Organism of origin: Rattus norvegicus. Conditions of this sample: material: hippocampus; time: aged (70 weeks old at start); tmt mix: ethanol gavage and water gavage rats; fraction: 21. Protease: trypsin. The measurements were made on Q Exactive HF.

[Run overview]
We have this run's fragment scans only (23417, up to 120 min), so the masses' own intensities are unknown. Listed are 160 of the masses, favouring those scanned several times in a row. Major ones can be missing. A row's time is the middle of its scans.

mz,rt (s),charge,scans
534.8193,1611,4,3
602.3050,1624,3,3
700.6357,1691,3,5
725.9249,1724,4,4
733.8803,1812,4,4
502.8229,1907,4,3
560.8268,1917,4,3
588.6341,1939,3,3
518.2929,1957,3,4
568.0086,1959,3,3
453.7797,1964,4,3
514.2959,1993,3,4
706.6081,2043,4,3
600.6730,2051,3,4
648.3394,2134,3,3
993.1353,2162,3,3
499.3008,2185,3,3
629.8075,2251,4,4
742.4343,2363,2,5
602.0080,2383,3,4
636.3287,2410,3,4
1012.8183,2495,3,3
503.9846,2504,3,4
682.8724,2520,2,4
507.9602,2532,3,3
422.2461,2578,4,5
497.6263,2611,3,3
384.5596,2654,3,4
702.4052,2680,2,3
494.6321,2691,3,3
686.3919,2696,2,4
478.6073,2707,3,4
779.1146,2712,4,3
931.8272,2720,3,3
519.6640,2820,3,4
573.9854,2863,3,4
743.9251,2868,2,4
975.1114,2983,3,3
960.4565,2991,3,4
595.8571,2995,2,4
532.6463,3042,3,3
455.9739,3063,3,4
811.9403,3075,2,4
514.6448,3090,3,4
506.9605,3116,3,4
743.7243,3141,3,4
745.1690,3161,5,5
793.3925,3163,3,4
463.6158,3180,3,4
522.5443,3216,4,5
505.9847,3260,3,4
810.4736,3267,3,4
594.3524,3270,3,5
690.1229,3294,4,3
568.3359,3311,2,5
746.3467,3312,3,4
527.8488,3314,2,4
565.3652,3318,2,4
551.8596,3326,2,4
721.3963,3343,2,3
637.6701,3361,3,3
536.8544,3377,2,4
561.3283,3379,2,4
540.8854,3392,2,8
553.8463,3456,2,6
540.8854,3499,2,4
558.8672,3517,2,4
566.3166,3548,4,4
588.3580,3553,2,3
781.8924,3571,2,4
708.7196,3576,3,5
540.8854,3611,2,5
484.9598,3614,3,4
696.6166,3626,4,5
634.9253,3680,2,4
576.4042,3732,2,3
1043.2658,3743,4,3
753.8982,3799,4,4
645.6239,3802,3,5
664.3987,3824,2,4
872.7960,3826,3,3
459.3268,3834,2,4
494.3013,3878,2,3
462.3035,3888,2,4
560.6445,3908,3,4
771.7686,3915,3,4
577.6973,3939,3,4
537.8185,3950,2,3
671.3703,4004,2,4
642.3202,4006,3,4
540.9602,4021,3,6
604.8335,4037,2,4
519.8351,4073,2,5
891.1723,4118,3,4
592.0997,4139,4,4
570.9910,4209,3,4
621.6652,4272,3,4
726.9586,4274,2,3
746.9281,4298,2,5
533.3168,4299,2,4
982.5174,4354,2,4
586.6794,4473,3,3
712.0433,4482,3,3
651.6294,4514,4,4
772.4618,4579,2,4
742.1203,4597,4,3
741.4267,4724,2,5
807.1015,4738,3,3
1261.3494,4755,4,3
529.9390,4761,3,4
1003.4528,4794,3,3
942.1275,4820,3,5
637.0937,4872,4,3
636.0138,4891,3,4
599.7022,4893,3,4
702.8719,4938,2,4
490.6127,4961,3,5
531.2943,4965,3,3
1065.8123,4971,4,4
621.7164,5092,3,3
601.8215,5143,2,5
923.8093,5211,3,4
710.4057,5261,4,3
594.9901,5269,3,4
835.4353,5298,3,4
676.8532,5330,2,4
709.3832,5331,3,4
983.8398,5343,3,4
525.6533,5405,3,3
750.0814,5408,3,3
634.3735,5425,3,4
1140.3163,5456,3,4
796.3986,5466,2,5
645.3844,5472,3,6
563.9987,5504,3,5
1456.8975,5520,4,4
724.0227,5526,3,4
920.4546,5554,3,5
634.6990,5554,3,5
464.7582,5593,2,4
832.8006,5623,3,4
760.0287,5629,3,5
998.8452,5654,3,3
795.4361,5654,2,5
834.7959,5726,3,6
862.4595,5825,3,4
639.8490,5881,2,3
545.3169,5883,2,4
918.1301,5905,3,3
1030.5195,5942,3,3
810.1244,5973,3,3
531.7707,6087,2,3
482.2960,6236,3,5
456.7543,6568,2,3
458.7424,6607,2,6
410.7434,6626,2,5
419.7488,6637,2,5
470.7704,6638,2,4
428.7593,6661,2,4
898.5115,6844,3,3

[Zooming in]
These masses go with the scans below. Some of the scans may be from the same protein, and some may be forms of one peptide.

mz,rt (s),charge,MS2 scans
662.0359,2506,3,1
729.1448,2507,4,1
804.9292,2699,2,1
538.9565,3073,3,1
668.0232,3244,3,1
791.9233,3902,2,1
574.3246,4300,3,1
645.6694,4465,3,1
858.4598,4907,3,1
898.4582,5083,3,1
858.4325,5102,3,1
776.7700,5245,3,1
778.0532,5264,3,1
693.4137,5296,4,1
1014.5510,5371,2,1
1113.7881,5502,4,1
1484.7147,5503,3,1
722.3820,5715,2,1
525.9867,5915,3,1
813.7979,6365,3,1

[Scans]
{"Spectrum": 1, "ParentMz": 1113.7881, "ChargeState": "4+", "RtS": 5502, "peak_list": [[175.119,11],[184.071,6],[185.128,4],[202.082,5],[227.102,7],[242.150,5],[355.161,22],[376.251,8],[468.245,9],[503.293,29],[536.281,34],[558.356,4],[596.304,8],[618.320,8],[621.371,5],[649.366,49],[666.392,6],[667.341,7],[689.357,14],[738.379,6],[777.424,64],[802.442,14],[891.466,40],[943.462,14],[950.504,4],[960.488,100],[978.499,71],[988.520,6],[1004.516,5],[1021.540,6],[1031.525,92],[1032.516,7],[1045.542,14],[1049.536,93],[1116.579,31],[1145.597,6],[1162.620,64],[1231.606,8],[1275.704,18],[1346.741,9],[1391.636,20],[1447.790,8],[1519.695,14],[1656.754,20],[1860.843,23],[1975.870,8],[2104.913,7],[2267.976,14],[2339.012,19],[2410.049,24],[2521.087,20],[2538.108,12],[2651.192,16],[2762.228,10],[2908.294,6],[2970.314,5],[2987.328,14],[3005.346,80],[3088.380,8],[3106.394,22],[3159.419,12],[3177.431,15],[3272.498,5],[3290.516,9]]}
Possible sequences: {"(+304.21)-AC(+57.02)LQNSAIIATPEQLQAAYEDGFHQC(+57.02)DAGWLADQTVR": 0.99}
Peak annotations: {"y1": 175.12, "y4": 503.29, "y5": 618.32, "y6": 689.36, "y7": 802.44, "y8": 988.52, "y9": 1045.54, "y10": 1116.58, "y11": 1231.61, "y12": 1391.64, "y13": 1519.70, "y14": 1656.75, "y16": 1860.84, "y17": 1975.87, "y18": 2104.91, "y19": 2267.98, "y20": 2339.01, "y21": 2410.05, "y22": 2538.11, "y23": 2651.19, "y25": 2908.29, "y26": 3005.35, "y27": 3106.39, "y28": 3177.43, "y29": 3290.52, "b1": 376.25, "b2": 536.28, "b3": 649.37, "b4": 777.42, "b5": 891.47, "b6": 978.50, "b7": 1049.54, "b8": 1162.62, "b9": 1275.70, "b10": 1346.74, "b11": 1447.79, "y22-NH3": 2521.09, "y24-NH3": 2762.23, "y26-H2O": 2987.33, "y27-H2O": 3088.38, "y28-H2O": 3159.42, "y29-H2O": 3272.50, "b6-H2O": 960.49, "b7-H2O": 1031.53, "b7-NH3": 1032.52, "b8-NH3": 1145.60, "a3": 621.37, "a6": 950.50, "a7": 1021.54, "NS-H2O internal": 184.07, "AI internal": 185.13, "NS internal": 202.08, "PE internal": 227.10, "LQ internal": 242.15, "PEQ internal": 355.16, "PEQL internal": 468.25, "PEQLQ internal": 596.30, "PEQLQA internal": 667.34}

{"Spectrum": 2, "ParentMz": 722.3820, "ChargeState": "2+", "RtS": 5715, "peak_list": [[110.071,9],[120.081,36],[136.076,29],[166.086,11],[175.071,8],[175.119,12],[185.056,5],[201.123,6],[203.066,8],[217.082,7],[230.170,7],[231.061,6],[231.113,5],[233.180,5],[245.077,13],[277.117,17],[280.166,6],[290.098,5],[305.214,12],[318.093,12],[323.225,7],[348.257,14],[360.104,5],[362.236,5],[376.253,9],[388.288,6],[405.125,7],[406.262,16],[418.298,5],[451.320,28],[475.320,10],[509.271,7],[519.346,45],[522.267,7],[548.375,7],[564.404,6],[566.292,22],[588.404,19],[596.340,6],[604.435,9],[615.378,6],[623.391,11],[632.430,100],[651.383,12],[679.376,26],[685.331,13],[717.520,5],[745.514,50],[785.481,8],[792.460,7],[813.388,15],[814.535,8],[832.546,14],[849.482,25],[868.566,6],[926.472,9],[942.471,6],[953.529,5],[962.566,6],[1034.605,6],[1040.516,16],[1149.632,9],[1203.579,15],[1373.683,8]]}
Possible sequences: {"(+304.21)-TLLLSSDDEF": 0.95}
Peak annotations: {"y1": 166.09, "b1": 406.26, "b2": 519.35, "b3": 632.43, "b4": 745.51, "b5": 832.55, "b7": 1034.61, "b8": 1149.63, "y2-H2O": 277.12, "b5-H2O": 814.54, "a3": 604.44, "a4": 717.52, "SSD internal": 290.10, "SDD internal": 318.09, "DDE internal": 360.10, "SSDD internal": 405.13, "imm(F)": 120.08, "intact tag": 305.21}

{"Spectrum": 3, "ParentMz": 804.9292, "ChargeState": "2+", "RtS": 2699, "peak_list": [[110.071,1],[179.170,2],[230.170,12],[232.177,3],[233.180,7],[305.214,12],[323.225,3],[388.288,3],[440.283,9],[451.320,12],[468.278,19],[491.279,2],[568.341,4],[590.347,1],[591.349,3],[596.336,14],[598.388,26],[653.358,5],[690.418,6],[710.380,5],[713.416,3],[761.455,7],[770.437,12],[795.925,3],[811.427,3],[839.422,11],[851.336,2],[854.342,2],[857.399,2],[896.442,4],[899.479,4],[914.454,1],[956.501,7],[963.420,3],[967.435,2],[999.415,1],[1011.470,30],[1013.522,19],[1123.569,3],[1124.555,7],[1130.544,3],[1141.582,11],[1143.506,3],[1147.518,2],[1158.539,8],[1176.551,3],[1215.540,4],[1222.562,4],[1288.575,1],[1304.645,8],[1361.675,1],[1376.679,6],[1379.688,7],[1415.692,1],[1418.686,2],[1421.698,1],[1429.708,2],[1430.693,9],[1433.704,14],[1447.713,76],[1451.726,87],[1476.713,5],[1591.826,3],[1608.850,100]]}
Possible sequences: {"(+304.21)-YQGGEGDFK(+304.21)": 0.99}
Peak annotations: {"y1": 451.32, "y2": 598.39, "y3": 713.42, "y4": 770.44, "y5": 899.48, "y6": 956.50, "y7": 1013.52, "y8": 1141.58, "b1": 468.28, "b2": 596.34, "b3": 653.36, "b4": 710.38, "b5": 839.42, "b6": 896.44, "b7": 1011.47, "b8": 1158.54, "y8-H2O": 1123.57, "y8-NH3": 1124.56, "a1": 440.28, "a2": 568.34, "a5": 811.43, "a8": 1130.54, "parent-H2O++": 795.93, "parent": 1608.85, "intact tag": 305.21}

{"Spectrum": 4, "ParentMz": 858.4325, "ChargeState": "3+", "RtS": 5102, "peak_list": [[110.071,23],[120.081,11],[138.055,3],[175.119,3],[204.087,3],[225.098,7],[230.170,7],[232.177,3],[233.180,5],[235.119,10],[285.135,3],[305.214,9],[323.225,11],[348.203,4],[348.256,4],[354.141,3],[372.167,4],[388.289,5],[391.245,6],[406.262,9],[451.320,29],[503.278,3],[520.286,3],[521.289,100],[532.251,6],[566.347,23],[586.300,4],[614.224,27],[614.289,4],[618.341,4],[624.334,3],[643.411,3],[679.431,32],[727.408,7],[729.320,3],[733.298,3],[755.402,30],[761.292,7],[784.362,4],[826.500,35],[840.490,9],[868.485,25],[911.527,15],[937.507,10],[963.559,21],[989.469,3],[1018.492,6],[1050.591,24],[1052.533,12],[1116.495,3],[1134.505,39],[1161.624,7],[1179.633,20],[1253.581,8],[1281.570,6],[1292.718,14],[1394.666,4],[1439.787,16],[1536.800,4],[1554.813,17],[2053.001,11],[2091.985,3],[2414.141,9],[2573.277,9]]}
Possible sequences: {"(+304.21)-TDPHLC(+47.98)DFLESHFLDK(+304.21)": 0.90}
Peak annotations: {"y1": 451.32, "y2": 566.35, "y3": 679.43, "y4": 826.50, "y5": 963.56, "y6": 1050.59, "y7": 1179.63, "y8": 1292.72, "y9": 1439.79, "y10": 1554.81, "y14": 2053.00, "b1": 406.26, "b2": 521.29, "b3": 618.34, "b4": 755.40, "b5": 868.49, "b7": 1134.51, "b8": 1281.57, "b9": 1394.67, "y7-H2O": 1161.62, "y10-H2O": 1536.80, "y14-NH3++": 1018.49, "b2-H2O": 503.28, "b7-H2O": 1116.50, "a4": 727.41, "a5": 840.49, "a8": 1253.58, "parent": 2573.28, "SH internal": 225.10, "PH internal": 235.12, "HF internal": 285.14, "PHL internal": 348.20, "ESH internal": 354.14, "SHF internal": 372.17, "PHLC(+47.98)D internal": 614.22, "PHLC(+47.98)DF internal": 761.29, "imm(H)": 110.07, "imm(F)": 120.08, "intact tag": 305.21}

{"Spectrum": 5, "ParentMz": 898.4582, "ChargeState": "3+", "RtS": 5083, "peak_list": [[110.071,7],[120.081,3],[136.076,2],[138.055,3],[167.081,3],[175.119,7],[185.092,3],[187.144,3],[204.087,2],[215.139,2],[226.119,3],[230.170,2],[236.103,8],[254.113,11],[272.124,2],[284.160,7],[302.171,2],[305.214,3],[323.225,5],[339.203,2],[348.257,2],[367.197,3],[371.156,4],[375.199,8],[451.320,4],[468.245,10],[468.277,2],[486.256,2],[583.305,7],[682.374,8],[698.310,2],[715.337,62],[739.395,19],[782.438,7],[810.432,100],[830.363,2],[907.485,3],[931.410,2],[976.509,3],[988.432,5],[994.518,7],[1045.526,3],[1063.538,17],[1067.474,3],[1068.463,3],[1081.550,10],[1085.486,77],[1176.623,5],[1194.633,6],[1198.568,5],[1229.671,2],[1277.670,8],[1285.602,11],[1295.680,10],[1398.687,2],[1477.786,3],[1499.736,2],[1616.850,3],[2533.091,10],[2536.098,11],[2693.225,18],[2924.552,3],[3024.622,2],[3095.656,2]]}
Possible sequences: {"(+304.21)-YDVGAPSSITISLPGTDPQDAER": 0.99}
Peak annotations: {"y1": 175.12, "y3": 375.20, "y6": 715.34, "y7": 830.36, "y8": 931.41, "y9": 988.43, "y10": 1085.49, "y11": 1198.57, "y12": 1285.60, "y13": 1398.69, "y14": 1499.74, "b1": 468.28, "b2": 583.31, "b3": 682.37, "b4": 739.40, "b5": 810.43, "b6": 907.49, "b7": 994.52, "b8": 1081.55, "b9": 1194.63, "b10": 1295.68, "y6-NH3": 698.31, "y10-H2O": 1067.47, "y10-NH3": 1068.46, "b7-H2O": 976.51, "b8-H2O": 1063.54, "b9-H2O": 1176.62, "b10-H2O": 1277.67, "b12-H2O": 1477.79, "a5": 782.44, "PS-H2O internal": 167.08, "PS internal": 185.09, "IT-CO internal": 187.14, "IT internal": 215.14, "PQ internal": 226.12, "DVG internal": 272.12, "SIT-H2O internal": 284.16, "SIT internal": 302.17, "PGTD internal": 371.16, "PSSIT internal": 486.26, "imm(Y)": 136.08, "intact tag": 305.21}

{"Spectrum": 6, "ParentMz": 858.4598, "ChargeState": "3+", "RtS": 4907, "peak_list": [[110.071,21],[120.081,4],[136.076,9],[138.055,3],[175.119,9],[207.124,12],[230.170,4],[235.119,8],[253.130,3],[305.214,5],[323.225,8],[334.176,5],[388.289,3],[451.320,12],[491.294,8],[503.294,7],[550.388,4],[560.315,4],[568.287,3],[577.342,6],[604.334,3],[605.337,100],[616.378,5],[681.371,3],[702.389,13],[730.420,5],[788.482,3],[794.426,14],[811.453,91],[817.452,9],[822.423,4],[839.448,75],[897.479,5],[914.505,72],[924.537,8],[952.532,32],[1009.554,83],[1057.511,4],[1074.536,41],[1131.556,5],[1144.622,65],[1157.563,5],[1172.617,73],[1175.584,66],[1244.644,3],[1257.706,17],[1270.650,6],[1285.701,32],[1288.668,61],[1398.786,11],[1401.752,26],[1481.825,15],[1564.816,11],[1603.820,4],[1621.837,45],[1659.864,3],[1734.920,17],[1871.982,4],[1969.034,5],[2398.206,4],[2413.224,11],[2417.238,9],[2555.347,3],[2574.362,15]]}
Possible sequences: {"(+304.21)-WNPHLGYILTC(+57.02)PSNLGTGLR": 0.99}
Peak annotations: {"y1": 175.12, "y5": 503.29, "y6": 616.38, "y7": 730.42, "y8": 817.45, "y9": 914.51, "y10": 1074.54, "y11": 1175.58, "y12": 1288.67, "y13": 1401.75, "y14": 1564.82, "y15": 1621.84, "y16": 1734.92, "y17": 1871.98, "y18": 1969.03, "b1": 491.29, "b2": 605.34, "b3": 702.39, "b4": 839.45, "b5": 952.53, "b6": 1009.55, "b7": 1172.62, "b8": 1285.70, "b9": 1398.79, "b11": 1659.86, "y9-NH3": 897.48, "y10-NH3": 1057.51, "y11-H2O": 1157.56, "y12-H2O": 1270.65, "y15-H2O": 1603.82, "b4-NH3": 822.42, "b10-H2O": 1481.83, "a2": 577.34, "a4": 811.45, "a5": 924.54, "a7": 1144.62, "a8": 1257.71, "PH-CO internal": 207.12, "PH internal": 235.12, "LGY internal": 334.18, "PHLGY internal": 568.29, "PHLGYI internal": 681.37, "imm(H)": 110.07, "imm(Y)": 136.08, "intact tag": 305.21}

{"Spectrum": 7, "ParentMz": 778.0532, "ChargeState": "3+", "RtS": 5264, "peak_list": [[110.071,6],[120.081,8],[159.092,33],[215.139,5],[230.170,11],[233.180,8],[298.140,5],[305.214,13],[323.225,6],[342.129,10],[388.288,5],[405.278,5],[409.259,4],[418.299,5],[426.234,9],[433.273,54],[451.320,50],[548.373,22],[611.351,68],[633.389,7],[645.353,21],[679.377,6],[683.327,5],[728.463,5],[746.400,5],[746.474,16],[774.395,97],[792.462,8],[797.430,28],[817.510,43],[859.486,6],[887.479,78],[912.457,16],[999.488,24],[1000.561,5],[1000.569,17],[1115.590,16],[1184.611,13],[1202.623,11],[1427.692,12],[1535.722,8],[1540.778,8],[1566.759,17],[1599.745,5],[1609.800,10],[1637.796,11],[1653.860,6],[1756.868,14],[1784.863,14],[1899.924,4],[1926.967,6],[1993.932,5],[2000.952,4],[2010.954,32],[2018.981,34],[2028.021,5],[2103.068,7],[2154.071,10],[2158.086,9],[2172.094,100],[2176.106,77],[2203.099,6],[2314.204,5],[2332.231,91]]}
Possible sequences: {"(+304.21)-QPDELLDSMSDWC(+57.02)K(+304.21)": 0.99}
Peak annotations: {"y1": 451.32, "y2": 611.35, "y3": 797.43, "y4": 912.46, "y5": 999.49, "b1": 433.27, "b3": 645.35, "b4": 774.40, "b5": 887.48, "b6": 1000.56, "b7": 1115.59, "b8": 1202.62, "b11": 1535.72, "b8-H2O": 1184.61, "a1": 405.28, "a4": 746.40, "a5": 859.49, "PDE internal": 342.13, "PDELLD internal": 683.33, "imm(W)": 159.09, "intact tag": 305.21}

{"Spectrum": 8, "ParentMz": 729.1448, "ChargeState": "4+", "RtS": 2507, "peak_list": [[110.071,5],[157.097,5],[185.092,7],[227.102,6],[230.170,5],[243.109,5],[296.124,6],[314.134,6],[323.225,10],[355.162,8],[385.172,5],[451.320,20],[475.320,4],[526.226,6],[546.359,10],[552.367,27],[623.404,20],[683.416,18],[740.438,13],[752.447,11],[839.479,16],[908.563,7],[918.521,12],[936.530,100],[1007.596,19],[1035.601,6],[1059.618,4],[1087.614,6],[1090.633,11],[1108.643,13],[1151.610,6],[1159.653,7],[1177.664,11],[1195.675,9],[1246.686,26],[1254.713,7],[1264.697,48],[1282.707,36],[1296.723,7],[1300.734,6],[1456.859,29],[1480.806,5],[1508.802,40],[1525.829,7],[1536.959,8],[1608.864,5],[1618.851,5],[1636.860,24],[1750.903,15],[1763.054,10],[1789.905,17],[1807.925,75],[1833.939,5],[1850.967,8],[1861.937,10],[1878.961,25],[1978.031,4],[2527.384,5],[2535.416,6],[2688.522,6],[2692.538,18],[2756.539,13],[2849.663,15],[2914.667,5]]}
Possible sequences: {"(+304.21)-AVAHGPVATSSPEQNGAVPSEATK(+304.21)": 0.99}
Peak annotations: {"y1": 451.32, "y2": 552.37, "y3": 623.40, "y4": 752.45, "y5": 839.48, "y6": 936.53, "y7": 1035.60, "b2": 475.32, "b3": 546.36, "b4": 683.42, "b5": 740.44, "b8": 1007.60, "b9": 1108.64, "b10": 1195.68, "b11": 1282.71, "b13": 1508.80, "b14": 1636.86, "b15": 1750.90, "b16": 1807.93, "b17": 1878.96, "b18": 1978.03, "y6-H2O": 918.52, "b9-H2O": 1090.63, "b10-H2O": 1177.66, "b11-H2O": 1264.70, "b14-H2O": 1618.85, "b16-H2O": 1789.91, "b17-NH3": 1861.94, "a11": 1254.71, "a13": 1480.81, "a14": 1608.86, "a17": 1850.97, "SP-CO internal": 157.10, "SP internal": 185.09, "PE internal": 227.10, "QN internal": 243.11, "SPE-H2O internal": 296.12, "SPE internal": 314.13, "PEQ internal": 355.16, "PSEA internal": 385.17, "PEQNG internal": 526.23, "imm(H)": 110.07}

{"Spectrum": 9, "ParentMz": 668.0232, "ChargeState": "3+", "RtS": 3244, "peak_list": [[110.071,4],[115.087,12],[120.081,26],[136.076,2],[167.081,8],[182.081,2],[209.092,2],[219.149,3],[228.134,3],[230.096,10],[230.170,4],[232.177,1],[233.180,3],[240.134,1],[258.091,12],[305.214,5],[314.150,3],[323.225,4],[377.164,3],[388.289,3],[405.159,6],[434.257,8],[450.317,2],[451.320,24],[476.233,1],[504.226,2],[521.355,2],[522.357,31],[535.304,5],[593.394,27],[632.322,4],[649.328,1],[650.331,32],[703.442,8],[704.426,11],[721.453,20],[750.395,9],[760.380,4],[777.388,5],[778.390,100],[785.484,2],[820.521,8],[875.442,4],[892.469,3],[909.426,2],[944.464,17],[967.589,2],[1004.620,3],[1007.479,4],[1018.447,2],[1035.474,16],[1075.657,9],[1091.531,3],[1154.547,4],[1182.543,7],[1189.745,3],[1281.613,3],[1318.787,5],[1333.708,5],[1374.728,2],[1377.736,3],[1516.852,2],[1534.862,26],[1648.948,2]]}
Possible sequences: {"(+304.21)-ETDQPC(+57.02)FVQAAK(+304.21)": 0.99}
Peak annotations: {"y1": 451.32, "y2": 522.36, "y3": 593.39, "y4": 721.45, "y5": 820.52, "y6": 967.59, "b1": 434.26, "b2": 535.30, "b3": 650.33, "b4": 778.39, "b5": 875.44, "b6": 1035.47, "b7": 1182.54, "b8": 1281.61, "y4-H2O": 703.44, "y4-NH3": 704.43, "b3-H2O": 632.32, "b4-H2O": 760.38, "b6-NH3": 1018.45, "a4": 750.40, "a6": 1007.48, "a7": 1154.55, "VQ internal": 228.13, "PC(+57.02)-CO internal": 230.10, "PC(+57.02) internal": 258.09, "PC(+57.02)F internal": 405.16, "PC(+57.02)FV internal": 504.23, "imm(F)": 120.08, "intact tag": 305.21}

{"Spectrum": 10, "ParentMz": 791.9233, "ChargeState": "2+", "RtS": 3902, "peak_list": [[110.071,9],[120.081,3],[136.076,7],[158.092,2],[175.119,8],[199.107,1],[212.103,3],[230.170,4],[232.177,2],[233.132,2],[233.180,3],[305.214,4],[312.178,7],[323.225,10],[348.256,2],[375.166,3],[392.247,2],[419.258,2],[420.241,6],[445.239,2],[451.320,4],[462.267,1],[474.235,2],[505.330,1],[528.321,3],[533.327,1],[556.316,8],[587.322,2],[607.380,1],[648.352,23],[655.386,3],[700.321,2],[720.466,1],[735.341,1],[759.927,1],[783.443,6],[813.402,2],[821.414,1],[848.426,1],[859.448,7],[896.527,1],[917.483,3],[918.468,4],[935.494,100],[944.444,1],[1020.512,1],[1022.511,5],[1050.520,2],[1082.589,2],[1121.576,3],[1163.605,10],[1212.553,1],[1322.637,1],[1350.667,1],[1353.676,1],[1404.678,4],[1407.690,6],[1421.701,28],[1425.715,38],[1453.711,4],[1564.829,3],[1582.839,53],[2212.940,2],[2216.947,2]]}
Possible sequences: {"(+304.21)-DLDPNYVLSSR": 0.99}
Peak annotations: {"y1": 175.12, "y4": 462.27, "y8": 935.49, "y9": 1050.52, "y10": 1163.61, "b1": 420.24, "b2": 533.33, "b3": 648.35, "b5": 859.45, "b6": 1022.51, "b7": 1121.58, "y1-NH3": 158.09, "y4-NH3": 445.24, "y7-NH3": 821.41, "y8-H2O": 917.48, "y8-NH3": 918.47, "a1": 392.25, "a2": 505.33, "parent": 1582.84, "PN internal": 212.10, "PNY internal": 375.17, "PNYV internal": 474.24, "PNYVL internal": 587.32, "imm(Y)": 136.08, "intact tag": 305.21}

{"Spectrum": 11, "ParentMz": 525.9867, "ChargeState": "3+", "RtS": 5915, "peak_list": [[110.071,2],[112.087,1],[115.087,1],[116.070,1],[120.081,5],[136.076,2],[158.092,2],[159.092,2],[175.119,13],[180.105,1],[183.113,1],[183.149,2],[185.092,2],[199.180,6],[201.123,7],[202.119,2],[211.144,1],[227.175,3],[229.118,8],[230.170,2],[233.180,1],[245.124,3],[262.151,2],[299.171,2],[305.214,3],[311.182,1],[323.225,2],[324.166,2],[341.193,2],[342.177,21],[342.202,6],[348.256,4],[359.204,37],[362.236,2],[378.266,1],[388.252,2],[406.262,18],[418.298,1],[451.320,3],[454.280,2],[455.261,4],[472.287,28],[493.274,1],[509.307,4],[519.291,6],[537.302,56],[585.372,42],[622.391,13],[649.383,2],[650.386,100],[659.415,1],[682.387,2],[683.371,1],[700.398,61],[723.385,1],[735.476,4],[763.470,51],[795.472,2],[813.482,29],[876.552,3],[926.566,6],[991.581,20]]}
Possible sequences: {"(+304.21)-TMLLLDILPSR": 0.99}
Peak annotations: {"y1": 175.12, "y2": 262.15, "y3": 359.20, "y3++": 180.11, "y4": 472.29, "y5": 585.37, "y6": 700.40, "y7": 813.48, "y8": 926.57, "b1": 406.26, "b2": 537.30, "b3": 650.39, "b4": 763.47, "b5": 876.55, "b6": 991.58, "y1-NH3": 158.09, "y2-NH3": 245.12, "y3-H2O": 341.19, "y3-NH3": 342.18, "y4-H2O": 454.28, "y4-NH3": 455.26, "y6-H2O": 682.39, "y6-NH3": 683.37, "y7-H2O": 795.47, "b2-H2O": 519.29, "a1": 378.27, "a2": 509.31, "a3": 622.39, "a4": 735.48, "LP-CO internal": 183.15, "PS internal": 185.09, "LL-CO internal": 199.18, "LD-CO internal": 201.12, "LP internal": 211.14, "LL internal": 227.18, "LD internal": 229.12, "LLD internal": 342.20, "imm(R-NH3)": 112.09, "intact tag": 305.21}

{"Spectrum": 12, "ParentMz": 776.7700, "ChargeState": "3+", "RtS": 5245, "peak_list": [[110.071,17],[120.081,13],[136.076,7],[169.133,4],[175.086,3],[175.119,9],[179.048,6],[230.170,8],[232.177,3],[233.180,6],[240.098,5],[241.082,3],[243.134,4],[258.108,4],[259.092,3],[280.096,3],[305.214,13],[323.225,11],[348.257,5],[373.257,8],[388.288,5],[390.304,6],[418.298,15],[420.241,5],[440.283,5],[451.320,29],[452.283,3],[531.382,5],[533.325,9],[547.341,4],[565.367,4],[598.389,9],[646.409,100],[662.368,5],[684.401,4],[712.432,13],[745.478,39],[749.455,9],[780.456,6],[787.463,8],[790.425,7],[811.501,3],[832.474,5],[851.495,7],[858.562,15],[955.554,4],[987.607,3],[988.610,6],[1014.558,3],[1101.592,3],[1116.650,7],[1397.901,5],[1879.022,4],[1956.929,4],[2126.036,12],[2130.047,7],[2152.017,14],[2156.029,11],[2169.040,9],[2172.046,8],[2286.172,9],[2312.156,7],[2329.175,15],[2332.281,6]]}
Possible sequences: {"(+304.21)-DLLVLEEQEGSVNFK(+304.21)": 0.99}
Peak annotations: {"y1": 451.32, "y2": 598.39, "y3": 712.43, "y4": 811.50, "y6": 955.55, "b1": 420.24, "b2": 533.33, "b3": 646.41, "b4": 745.48, "b5": 858.56, "b6": 987.61, "b7": 1116.65, "EQ-H2O internal": 240.10, "EE-H2O internal": 241.08, "LE internal": 243.13, "EQ internal": 258.11, "EE internal": 259.09, "imm(F)": 120.08, "intact tag": 305.21}

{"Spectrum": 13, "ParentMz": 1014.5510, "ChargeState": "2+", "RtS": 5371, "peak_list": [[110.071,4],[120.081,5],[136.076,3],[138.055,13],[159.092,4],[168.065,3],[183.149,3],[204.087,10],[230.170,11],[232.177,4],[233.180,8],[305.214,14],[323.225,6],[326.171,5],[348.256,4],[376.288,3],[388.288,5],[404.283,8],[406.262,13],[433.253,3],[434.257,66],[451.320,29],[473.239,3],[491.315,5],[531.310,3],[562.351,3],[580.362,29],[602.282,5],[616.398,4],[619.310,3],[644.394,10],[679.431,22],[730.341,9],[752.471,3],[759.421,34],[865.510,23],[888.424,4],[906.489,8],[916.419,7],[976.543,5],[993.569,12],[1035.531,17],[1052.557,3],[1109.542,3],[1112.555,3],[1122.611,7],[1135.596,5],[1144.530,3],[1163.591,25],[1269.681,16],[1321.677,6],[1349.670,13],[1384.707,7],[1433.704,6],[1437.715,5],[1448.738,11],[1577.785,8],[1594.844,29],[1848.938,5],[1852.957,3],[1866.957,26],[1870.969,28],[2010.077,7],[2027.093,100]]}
Possible sequences: {"(+304.21)-EPLDFEQWVEK(+304.21)": 0.99}
Peak annotations: {"y1": 451.32, "y2": 580.36, "y3": 679.43, "y4": 865.51, "y5": 993.57, "y6": 1122.61, "y7": 1269.68, "y8": 1384.71, "y10": 1594.84, "b1": 434.26, "b2": 531.31, "b3": 644.39, "b4": 759.42, "b5": 906.49, "b6": 1035.53, "b7": 1163.59, "b8": 1349.67, "b9": 1448.74, "b10": 1577.79, "y2-H2O": 562.35, "y5-NH3": 976.54, "a1": 406.26, "a3": 616.40, "a7": 1135.60, "a8": 1321.68, "PLD internal": 326.17, "PLDF internal": 473.24, "PLDFE internal": 602.28, "PLDFEQ internal": 730.34, "imm(F)": 120.08, "imm(W)": 159.09, "intact tag": 305.21}

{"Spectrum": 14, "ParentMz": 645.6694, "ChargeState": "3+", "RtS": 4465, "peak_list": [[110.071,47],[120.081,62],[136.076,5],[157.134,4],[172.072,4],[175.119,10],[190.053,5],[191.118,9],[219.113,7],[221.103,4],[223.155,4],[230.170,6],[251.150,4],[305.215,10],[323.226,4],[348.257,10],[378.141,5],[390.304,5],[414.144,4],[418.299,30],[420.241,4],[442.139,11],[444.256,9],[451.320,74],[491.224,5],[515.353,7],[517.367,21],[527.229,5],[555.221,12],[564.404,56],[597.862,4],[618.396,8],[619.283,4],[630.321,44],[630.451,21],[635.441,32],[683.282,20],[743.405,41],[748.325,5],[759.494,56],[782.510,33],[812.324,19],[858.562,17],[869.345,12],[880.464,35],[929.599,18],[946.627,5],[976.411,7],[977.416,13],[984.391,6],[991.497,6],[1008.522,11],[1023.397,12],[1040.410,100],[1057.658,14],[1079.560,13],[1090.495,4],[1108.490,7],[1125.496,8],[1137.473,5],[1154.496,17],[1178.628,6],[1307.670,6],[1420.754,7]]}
Possible sequences: {"(+42.01)-M(+15.99)DHLQEGNGIFALK(+304.21)": 0.99}
Peak annotations: {"y1": 451.32, "y2": 564.40, "y3": 635.44, "y4": 782.51, "b1": 190.05, "b3": 442.14, "b4": 555.22, "b5": 683.28, "b6": 812.32, "b7": 869.35, "b9": 1040.41, "b3-CH4SO": 378.14, "b4-CH4SO": 491.22, "b5-CH4SO": 619.28, "b6-CH4SO": 748.33, "b9-CH4SO": 976.41, "a3": 414.14, "a4": 527.23, "GN internal": 172.07, "FA-CO internal": 191.12, "FA internal": 219.11, "HL-CO internal": 223.16, "HL internal": 251.15, "imm(H)": 110.07, "imm(F)": 120.08, "intact tag": 305.22}

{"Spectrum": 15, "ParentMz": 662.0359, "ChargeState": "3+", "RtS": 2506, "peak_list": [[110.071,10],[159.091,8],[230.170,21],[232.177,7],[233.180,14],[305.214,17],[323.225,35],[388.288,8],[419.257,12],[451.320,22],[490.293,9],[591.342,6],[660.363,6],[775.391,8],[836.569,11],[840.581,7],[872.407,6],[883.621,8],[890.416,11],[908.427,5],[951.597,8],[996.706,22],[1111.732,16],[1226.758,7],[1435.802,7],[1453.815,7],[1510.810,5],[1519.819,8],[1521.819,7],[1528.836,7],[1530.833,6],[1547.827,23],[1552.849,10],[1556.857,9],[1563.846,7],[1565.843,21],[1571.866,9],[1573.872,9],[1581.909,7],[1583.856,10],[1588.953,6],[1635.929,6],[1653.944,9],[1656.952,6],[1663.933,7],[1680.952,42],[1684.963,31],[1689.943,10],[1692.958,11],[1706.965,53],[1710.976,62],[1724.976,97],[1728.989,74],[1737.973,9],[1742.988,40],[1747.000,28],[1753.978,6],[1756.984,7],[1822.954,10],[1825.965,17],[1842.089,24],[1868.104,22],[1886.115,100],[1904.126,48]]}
Possible sequences: {"(+304.21)-NATS(+79.97)DDIK(+304.21)K(+304.21)": 0.95}
Peak annotations: {"y1": 451.32, "y2": 883.62, "y3": 996.71, "y4": 1111.73, "y5": 1226.76, "y8": 1565.84, "b1": 419.26, "b2": 490.29, "b3": 591.34, "y8-H2O": 1547.83, "b4-H3PO4": 660.36, "b5-H3PO4": 775.39, "b6-H3PO4": 890.42, "b8-H3PO4": 1435.80, "intact tag": 305.21}

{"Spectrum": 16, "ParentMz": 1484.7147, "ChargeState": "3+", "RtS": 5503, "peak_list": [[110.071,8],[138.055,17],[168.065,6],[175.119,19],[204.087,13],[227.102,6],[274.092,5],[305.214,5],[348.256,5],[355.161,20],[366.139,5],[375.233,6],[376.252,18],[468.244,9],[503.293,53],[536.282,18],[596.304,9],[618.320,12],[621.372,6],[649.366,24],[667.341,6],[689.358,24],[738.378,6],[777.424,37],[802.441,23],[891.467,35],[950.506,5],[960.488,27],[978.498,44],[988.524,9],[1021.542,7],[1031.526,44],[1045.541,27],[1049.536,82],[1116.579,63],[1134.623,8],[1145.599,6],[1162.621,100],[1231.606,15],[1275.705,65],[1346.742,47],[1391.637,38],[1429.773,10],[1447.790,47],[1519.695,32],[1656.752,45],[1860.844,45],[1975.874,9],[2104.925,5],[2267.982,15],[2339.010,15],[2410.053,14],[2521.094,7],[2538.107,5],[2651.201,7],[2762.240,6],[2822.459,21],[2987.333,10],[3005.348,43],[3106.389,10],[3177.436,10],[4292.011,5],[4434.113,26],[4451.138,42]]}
The same neutral mass as scan 1, in a different charge state and at about the same time. The peaks in common include scan 1's y19, y20, y21, y22, y23, y26, y27 and y28.
Possible sequences: {"(+304.21)-AC(+57.02)LQNSAIIATPEQLQAAYEDGFHQC(+57.02)DAGWLADQTVR": 0.99}
Peak annotations: {"y1": 175.12, "y3": 375.23, "y4": 503.29, "y5": 618.32, "y6": 689.36, "y7": 802.44, "y8": 988.52, "y9": 1045.54, "y10": 1116.58, "y11": 1231.61, "y12": 1391.64, "y13": 1519.70, "y14": 1656.75, "y16": 1860.84, "y17": 1975.87, "y18": 2104.93, "y19": 2267.98, "y20": 2339.01, "y21": 2410.05, "y22": 2538.11, "y23": 2651.20, "y26": 3005.35, "y27": 3106.39, "y28": 3177.44, "b1": 376.25, "b2": 536.28, "b3": 649.37, "b4": 777.42, "b5": 891.47, "b6": 978.50, "b7": 1049.54, "b8": 1162.62, "b9": 1275.71, "b10": 1346.74, "b11": 1447.79, "y22-NH3": 2521.09, "y24-NH3": 2762.24, "y26-H2O": 2987.33, "b6-H2O": 960.49, "b7-H2O": 1031.53, "b8-NH3": 1145.60, "b11-H2O": 1429.77, "a1": 348.26, "a3": 621.37, "a6": 950.51, "a7": 1021.54, "a8": 1134.62, "PE internal": 227.10, "PEQ internal": 355.16, "PEQL internal": 468.24, "PEQLQ internal": 596.30, "PEQLQA internal": 667.34, "imm(H)": 110.07, "intact tag": 305.21}

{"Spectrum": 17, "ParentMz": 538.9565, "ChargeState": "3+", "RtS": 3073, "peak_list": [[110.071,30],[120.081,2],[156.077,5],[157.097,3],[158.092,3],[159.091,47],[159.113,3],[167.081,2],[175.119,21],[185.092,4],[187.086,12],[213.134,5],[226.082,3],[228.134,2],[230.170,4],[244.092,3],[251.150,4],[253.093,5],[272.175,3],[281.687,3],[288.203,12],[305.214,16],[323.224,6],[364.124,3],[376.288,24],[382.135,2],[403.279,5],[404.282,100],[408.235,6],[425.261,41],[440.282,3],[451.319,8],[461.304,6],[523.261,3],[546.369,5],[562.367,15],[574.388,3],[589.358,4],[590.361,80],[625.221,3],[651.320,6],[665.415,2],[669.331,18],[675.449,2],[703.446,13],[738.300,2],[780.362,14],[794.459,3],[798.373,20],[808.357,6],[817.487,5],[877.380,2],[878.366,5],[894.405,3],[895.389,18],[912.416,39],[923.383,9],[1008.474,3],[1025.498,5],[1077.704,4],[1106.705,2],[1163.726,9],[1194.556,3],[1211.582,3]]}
Possible sequences: {"(+304.21)-VWINEEDHLR": 0.99}
Peak annotations: {"y1": 175.12, "y2": 288.20, "y3": 425.26, "y3++": 213.13, "y5": 669.33, "y6": 798.37, "y7": 912.42, "y8": 1025.50, "y9": 1211.58, "b1": 404.28, "b2": 590.36, "b3": 703.45, "b4": 817.49, "y1-NH3": 158.09, "y3-NH3": 408.24, "y4-NH3": 523.26, "y5-H2O": 651.32, "y6-H2O": 780.36, "y7-H2O": 894.41, "y7-NH3": 895.39, "y8-NH3": 1008.47, "y9-NH3": 1194.56, "a1": 376.29, "a2": 562.37, "a3": 675.45, "NE-H2O internal": 226.08, "IN internal": 228.13, "NE internal": 244.09, "HL internal": 251.15, "DH internal": 253.09, "EDH-H2O internal": 364.12, "EDH internal": 382.14, "imm(H)": 110.07, "imm(W)": 159.09, "intact tag": 305.21}

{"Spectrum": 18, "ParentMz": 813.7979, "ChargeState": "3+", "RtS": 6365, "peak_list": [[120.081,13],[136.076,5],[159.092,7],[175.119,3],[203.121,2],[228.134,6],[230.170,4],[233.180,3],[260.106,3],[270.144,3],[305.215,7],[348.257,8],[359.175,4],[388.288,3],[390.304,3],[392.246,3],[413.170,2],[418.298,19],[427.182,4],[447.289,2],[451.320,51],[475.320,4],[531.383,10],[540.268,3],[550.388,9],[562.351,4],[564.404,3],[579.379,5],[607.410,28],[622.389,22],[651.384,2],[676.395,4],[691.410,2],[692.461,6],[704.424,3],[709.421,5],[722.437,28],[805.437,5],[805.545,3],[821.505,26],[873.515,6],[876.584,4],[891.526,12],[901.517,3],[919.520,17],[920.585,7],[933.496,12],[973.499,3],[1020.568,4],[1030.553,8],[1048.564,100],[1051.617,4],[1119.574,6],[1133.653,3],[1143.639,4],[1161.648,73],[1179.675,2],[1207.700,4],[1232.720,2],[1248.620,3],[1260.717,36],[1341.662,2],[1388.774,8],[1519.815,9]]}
Possible sequences: {"(+304.21)-LGFSE(-18.01)VELVQMVVDGVK(+304.21)": 0.85}
Peak annotations: {"y1": 451.32, "y2": 550.39, "y3": 607.41, "y4": 722.44, "y5": 821.51, "y7": 1051.62, "y8": 1179.68, "b1": 418.30, "b2": 475.32, "b3": 622.39, "b4": 709.42, "b6": 919.52, "b7": 1048.56, "b8": 1161.65, "b9": 1260.72, "b10": 1388.77, "b11": 1519.82, "y4-H2O": 704.42, "b4-H2O": 691.41, "b6-H2O": 901.52, "b7-H2O": 1030.55, "b8-H2O": 1143.64, "a1": 390.30, "a6": 891.53, "a7": 1020.57, "a8": 1133.65, "a9": 1232.72, "VQ internal": 228.13, "QM internal": 260.11, "VQM internal": 359.18, "SE(-18.01)VE internal": 427.18, "imm(F)": 120.08, "intact tag": 305.22}

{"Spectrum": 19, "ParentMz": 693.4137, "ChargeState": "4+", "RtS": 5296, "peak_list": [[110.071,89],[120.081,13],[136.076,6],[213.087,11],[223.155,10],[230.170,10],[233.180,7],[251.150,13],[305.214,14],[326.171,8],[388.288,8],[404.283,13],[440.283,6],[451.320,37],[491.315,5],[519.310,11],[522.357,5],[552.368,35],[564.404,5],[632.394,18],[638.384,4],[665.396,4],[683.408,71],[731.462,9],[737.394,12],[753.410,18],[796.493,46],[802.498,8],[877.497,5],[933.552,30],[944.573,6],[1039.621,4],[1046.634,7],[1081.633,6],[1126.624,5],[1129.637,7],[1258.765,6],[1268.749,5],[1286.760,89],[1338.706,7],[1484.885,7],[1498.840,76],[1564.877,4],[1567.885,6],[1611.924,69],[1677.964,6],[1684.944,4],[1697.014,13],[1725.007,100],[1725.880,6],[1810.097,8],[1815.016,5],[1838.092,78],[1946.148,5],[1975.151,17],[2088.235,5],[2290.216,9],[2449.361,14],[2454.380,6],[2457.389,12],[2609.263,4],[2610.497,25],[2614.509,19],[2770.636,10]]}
Possible sequences: {"(+304.21)-VSFDTK(+304.21)PDLLLHLMTK(+304.21)": 0.99}
Peak annotations: {"y1": 451.32, "y2": 552.37, "y3": 683.41, "y4": 796.49, "y5": 933.55, "y6": 1046.63, "y10": 1484.89, "b1": 404.28, "b2": 491.32, "b3": 638.38, "b4": 753.41, "b6": 1286.76, "b8": 1498.84, "b9": 1611.92, "b10": 1725.01, "b11": 1838.09, "b12": 1975.15, "b13": 2088.24, "y3-H2O": 665.40, "b6-H2O": 1268.75, "a6": 1258.77, "a10": 1697.01, "a11": 1810.10, "parent": 2770.64, "PD internal": 213.09, "LH-CO internal": 223.16, "LH internal": 251.15, "PDL internal": 326.17, "imm(H)": 110.07, "imm(F)": 120.08, "intact tag": 305.21}

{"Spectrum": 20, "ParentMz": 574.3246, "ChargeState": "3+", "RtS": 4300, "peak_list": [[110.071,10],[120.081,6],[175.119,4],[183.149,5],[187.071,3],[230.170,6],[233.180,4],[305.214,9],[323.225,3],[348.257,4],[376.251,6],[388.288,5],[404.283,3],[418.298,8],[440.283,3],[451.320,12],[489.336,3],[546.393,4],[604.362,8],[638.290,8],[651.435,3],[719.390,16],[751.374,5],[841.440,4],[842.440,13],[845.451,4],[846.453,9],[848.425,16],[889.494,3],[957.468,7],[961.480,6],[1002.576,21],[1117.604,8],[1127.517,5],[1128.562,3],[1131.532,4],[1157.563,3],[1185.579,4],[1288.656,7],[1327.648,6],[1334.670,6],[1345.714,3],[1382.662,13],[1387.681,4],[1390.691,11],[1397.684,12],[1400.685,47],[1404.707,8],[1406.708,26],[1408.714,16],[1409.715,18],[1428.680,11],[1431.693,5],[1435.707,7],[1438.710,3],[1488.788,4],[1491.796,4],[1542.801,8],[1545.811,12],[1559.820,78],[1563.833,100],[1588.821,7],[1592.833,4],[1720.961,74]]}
Possible sequences: {"(+304.21)-ALDDISESIK(+304.21) with a sodium ion in place of a proton (+21.982 Da) (unlocalised)": 0.40}
Peak annotations: {"y1": 451.32, "y3": 651.44, "y5": 889.49, "y6": 1002.58, "y7": 1117.60, "y9": 1345.71, "b1": 376.25, "b2": 489.34, "b3": 604.36, "b4": 719.39, "b8": 1157.56, "y2-H2O": 546.39, "a1": 348.26, "parent": 1720.96, "intact tag": 305.21}

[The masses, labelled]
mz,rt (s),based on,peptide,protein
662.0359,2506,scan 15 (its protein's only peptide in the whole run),(+304.21)-NATS(+79.97)DDIK(+304.21)K(+304.21),Dnajc5 (rests on one peptide)
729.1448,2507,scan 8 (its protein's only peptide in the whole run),(+304.21)-AVAHGPVATSSPEQNGAVPSEATK(+304.21),Slc6a9 (rests on one peptide)
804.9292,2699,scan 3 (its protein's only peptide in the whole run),(+304.21)-YQGGEGDFK(+304.21),Cldn10 (rests on one peptide)
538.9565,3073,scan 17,(+304.21)-VWINEEDHLR,Ckb
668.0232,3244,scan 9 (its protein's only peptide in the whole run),(+304.21)-ETDQPC(+57.02)FVQAAK(+304.21),Trim46 (rests on one peptide)
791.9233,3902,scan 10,(+304.21)-DLDPNYVLSSR,Ckb (or a close relative)
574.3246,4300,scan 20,(+304.21)-ALDDISESIK(+304.21) + a sodium ion in place of a proton (+21.982 Da) (site open) (only a guess),"Rexo2, if the peptide is right"
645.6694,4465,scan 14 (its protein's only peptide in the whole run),(+42.01)-M(+15.99)DHLQEGNGIFALK(+304.21),Serpinb6a (rests on one peptide)
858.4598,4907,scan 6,(+304.21)-WNPHLGYILTC(+57.02)PSNLGTGLR,Ckb
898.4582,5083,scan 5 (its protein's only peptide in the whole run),(+304.21)-YDVGAPSSITISLPGTDPQDAER,Tmem115 (rests on one peptide)
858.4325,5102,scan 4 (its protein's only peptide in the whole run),(+304.21)-TDPHLC(+47.98)DFLESHFLDK(+304.21),Ftl1 (or a close relative) (rests on one peptide)
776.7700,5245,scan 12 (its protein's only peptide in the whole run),(+304.21)-DLLVLEEQEGSVNFK(+304.21),Garnl3 (rests on one peptide)
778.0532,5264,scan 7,(+304.21)-QPDELLDSMSDWC(+57.02)K(+304.21),Rexo2
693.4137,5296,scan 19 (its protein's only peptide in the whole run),(+304.21)-VSFDTK(+304.21)PDLLLHLMTK(+304.21),Trpm3 (rests on one peptide)
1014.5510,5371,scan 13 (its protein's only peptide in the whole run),(+304.21)-EPLDFEQWVEK(+304.21),Ift25 (rests on one peptide)
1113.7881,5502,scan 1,(+304.21)-AC(+57.02)LQNSAIIATPEQLQAAYEDGFHQC(+57.02)DAGWLADQTVR,Acan
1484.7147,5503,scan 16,(+304.21)-AC(+57.02)LQNSAIIATPEQLQAAYEDGFHQC(+57.02)DAGWLADQTVR,Acan
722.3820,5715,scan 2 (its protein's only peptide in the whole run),(+304.21)-TLLLSSDDEF,Tmem184b (rests on one peptide)
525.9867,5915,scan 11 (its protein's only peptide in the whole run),(+304.21)-TMLLLDILPSR,Cradd (rests on one peptide)
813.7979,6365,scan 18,(+304.21)-LGFSE(-18.01)VELVQMVVDGVK(+304.21),Ckb

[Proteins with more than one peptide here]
- Scans 6, 10, 17 and 18: 4 peptides of Creatine kinase B-type (Ckb, P07335). These scans cover residues 120-130, 227-236, 273-292 and 342-358 of its 381 residues. 1 of the peptides could also come from a close relative.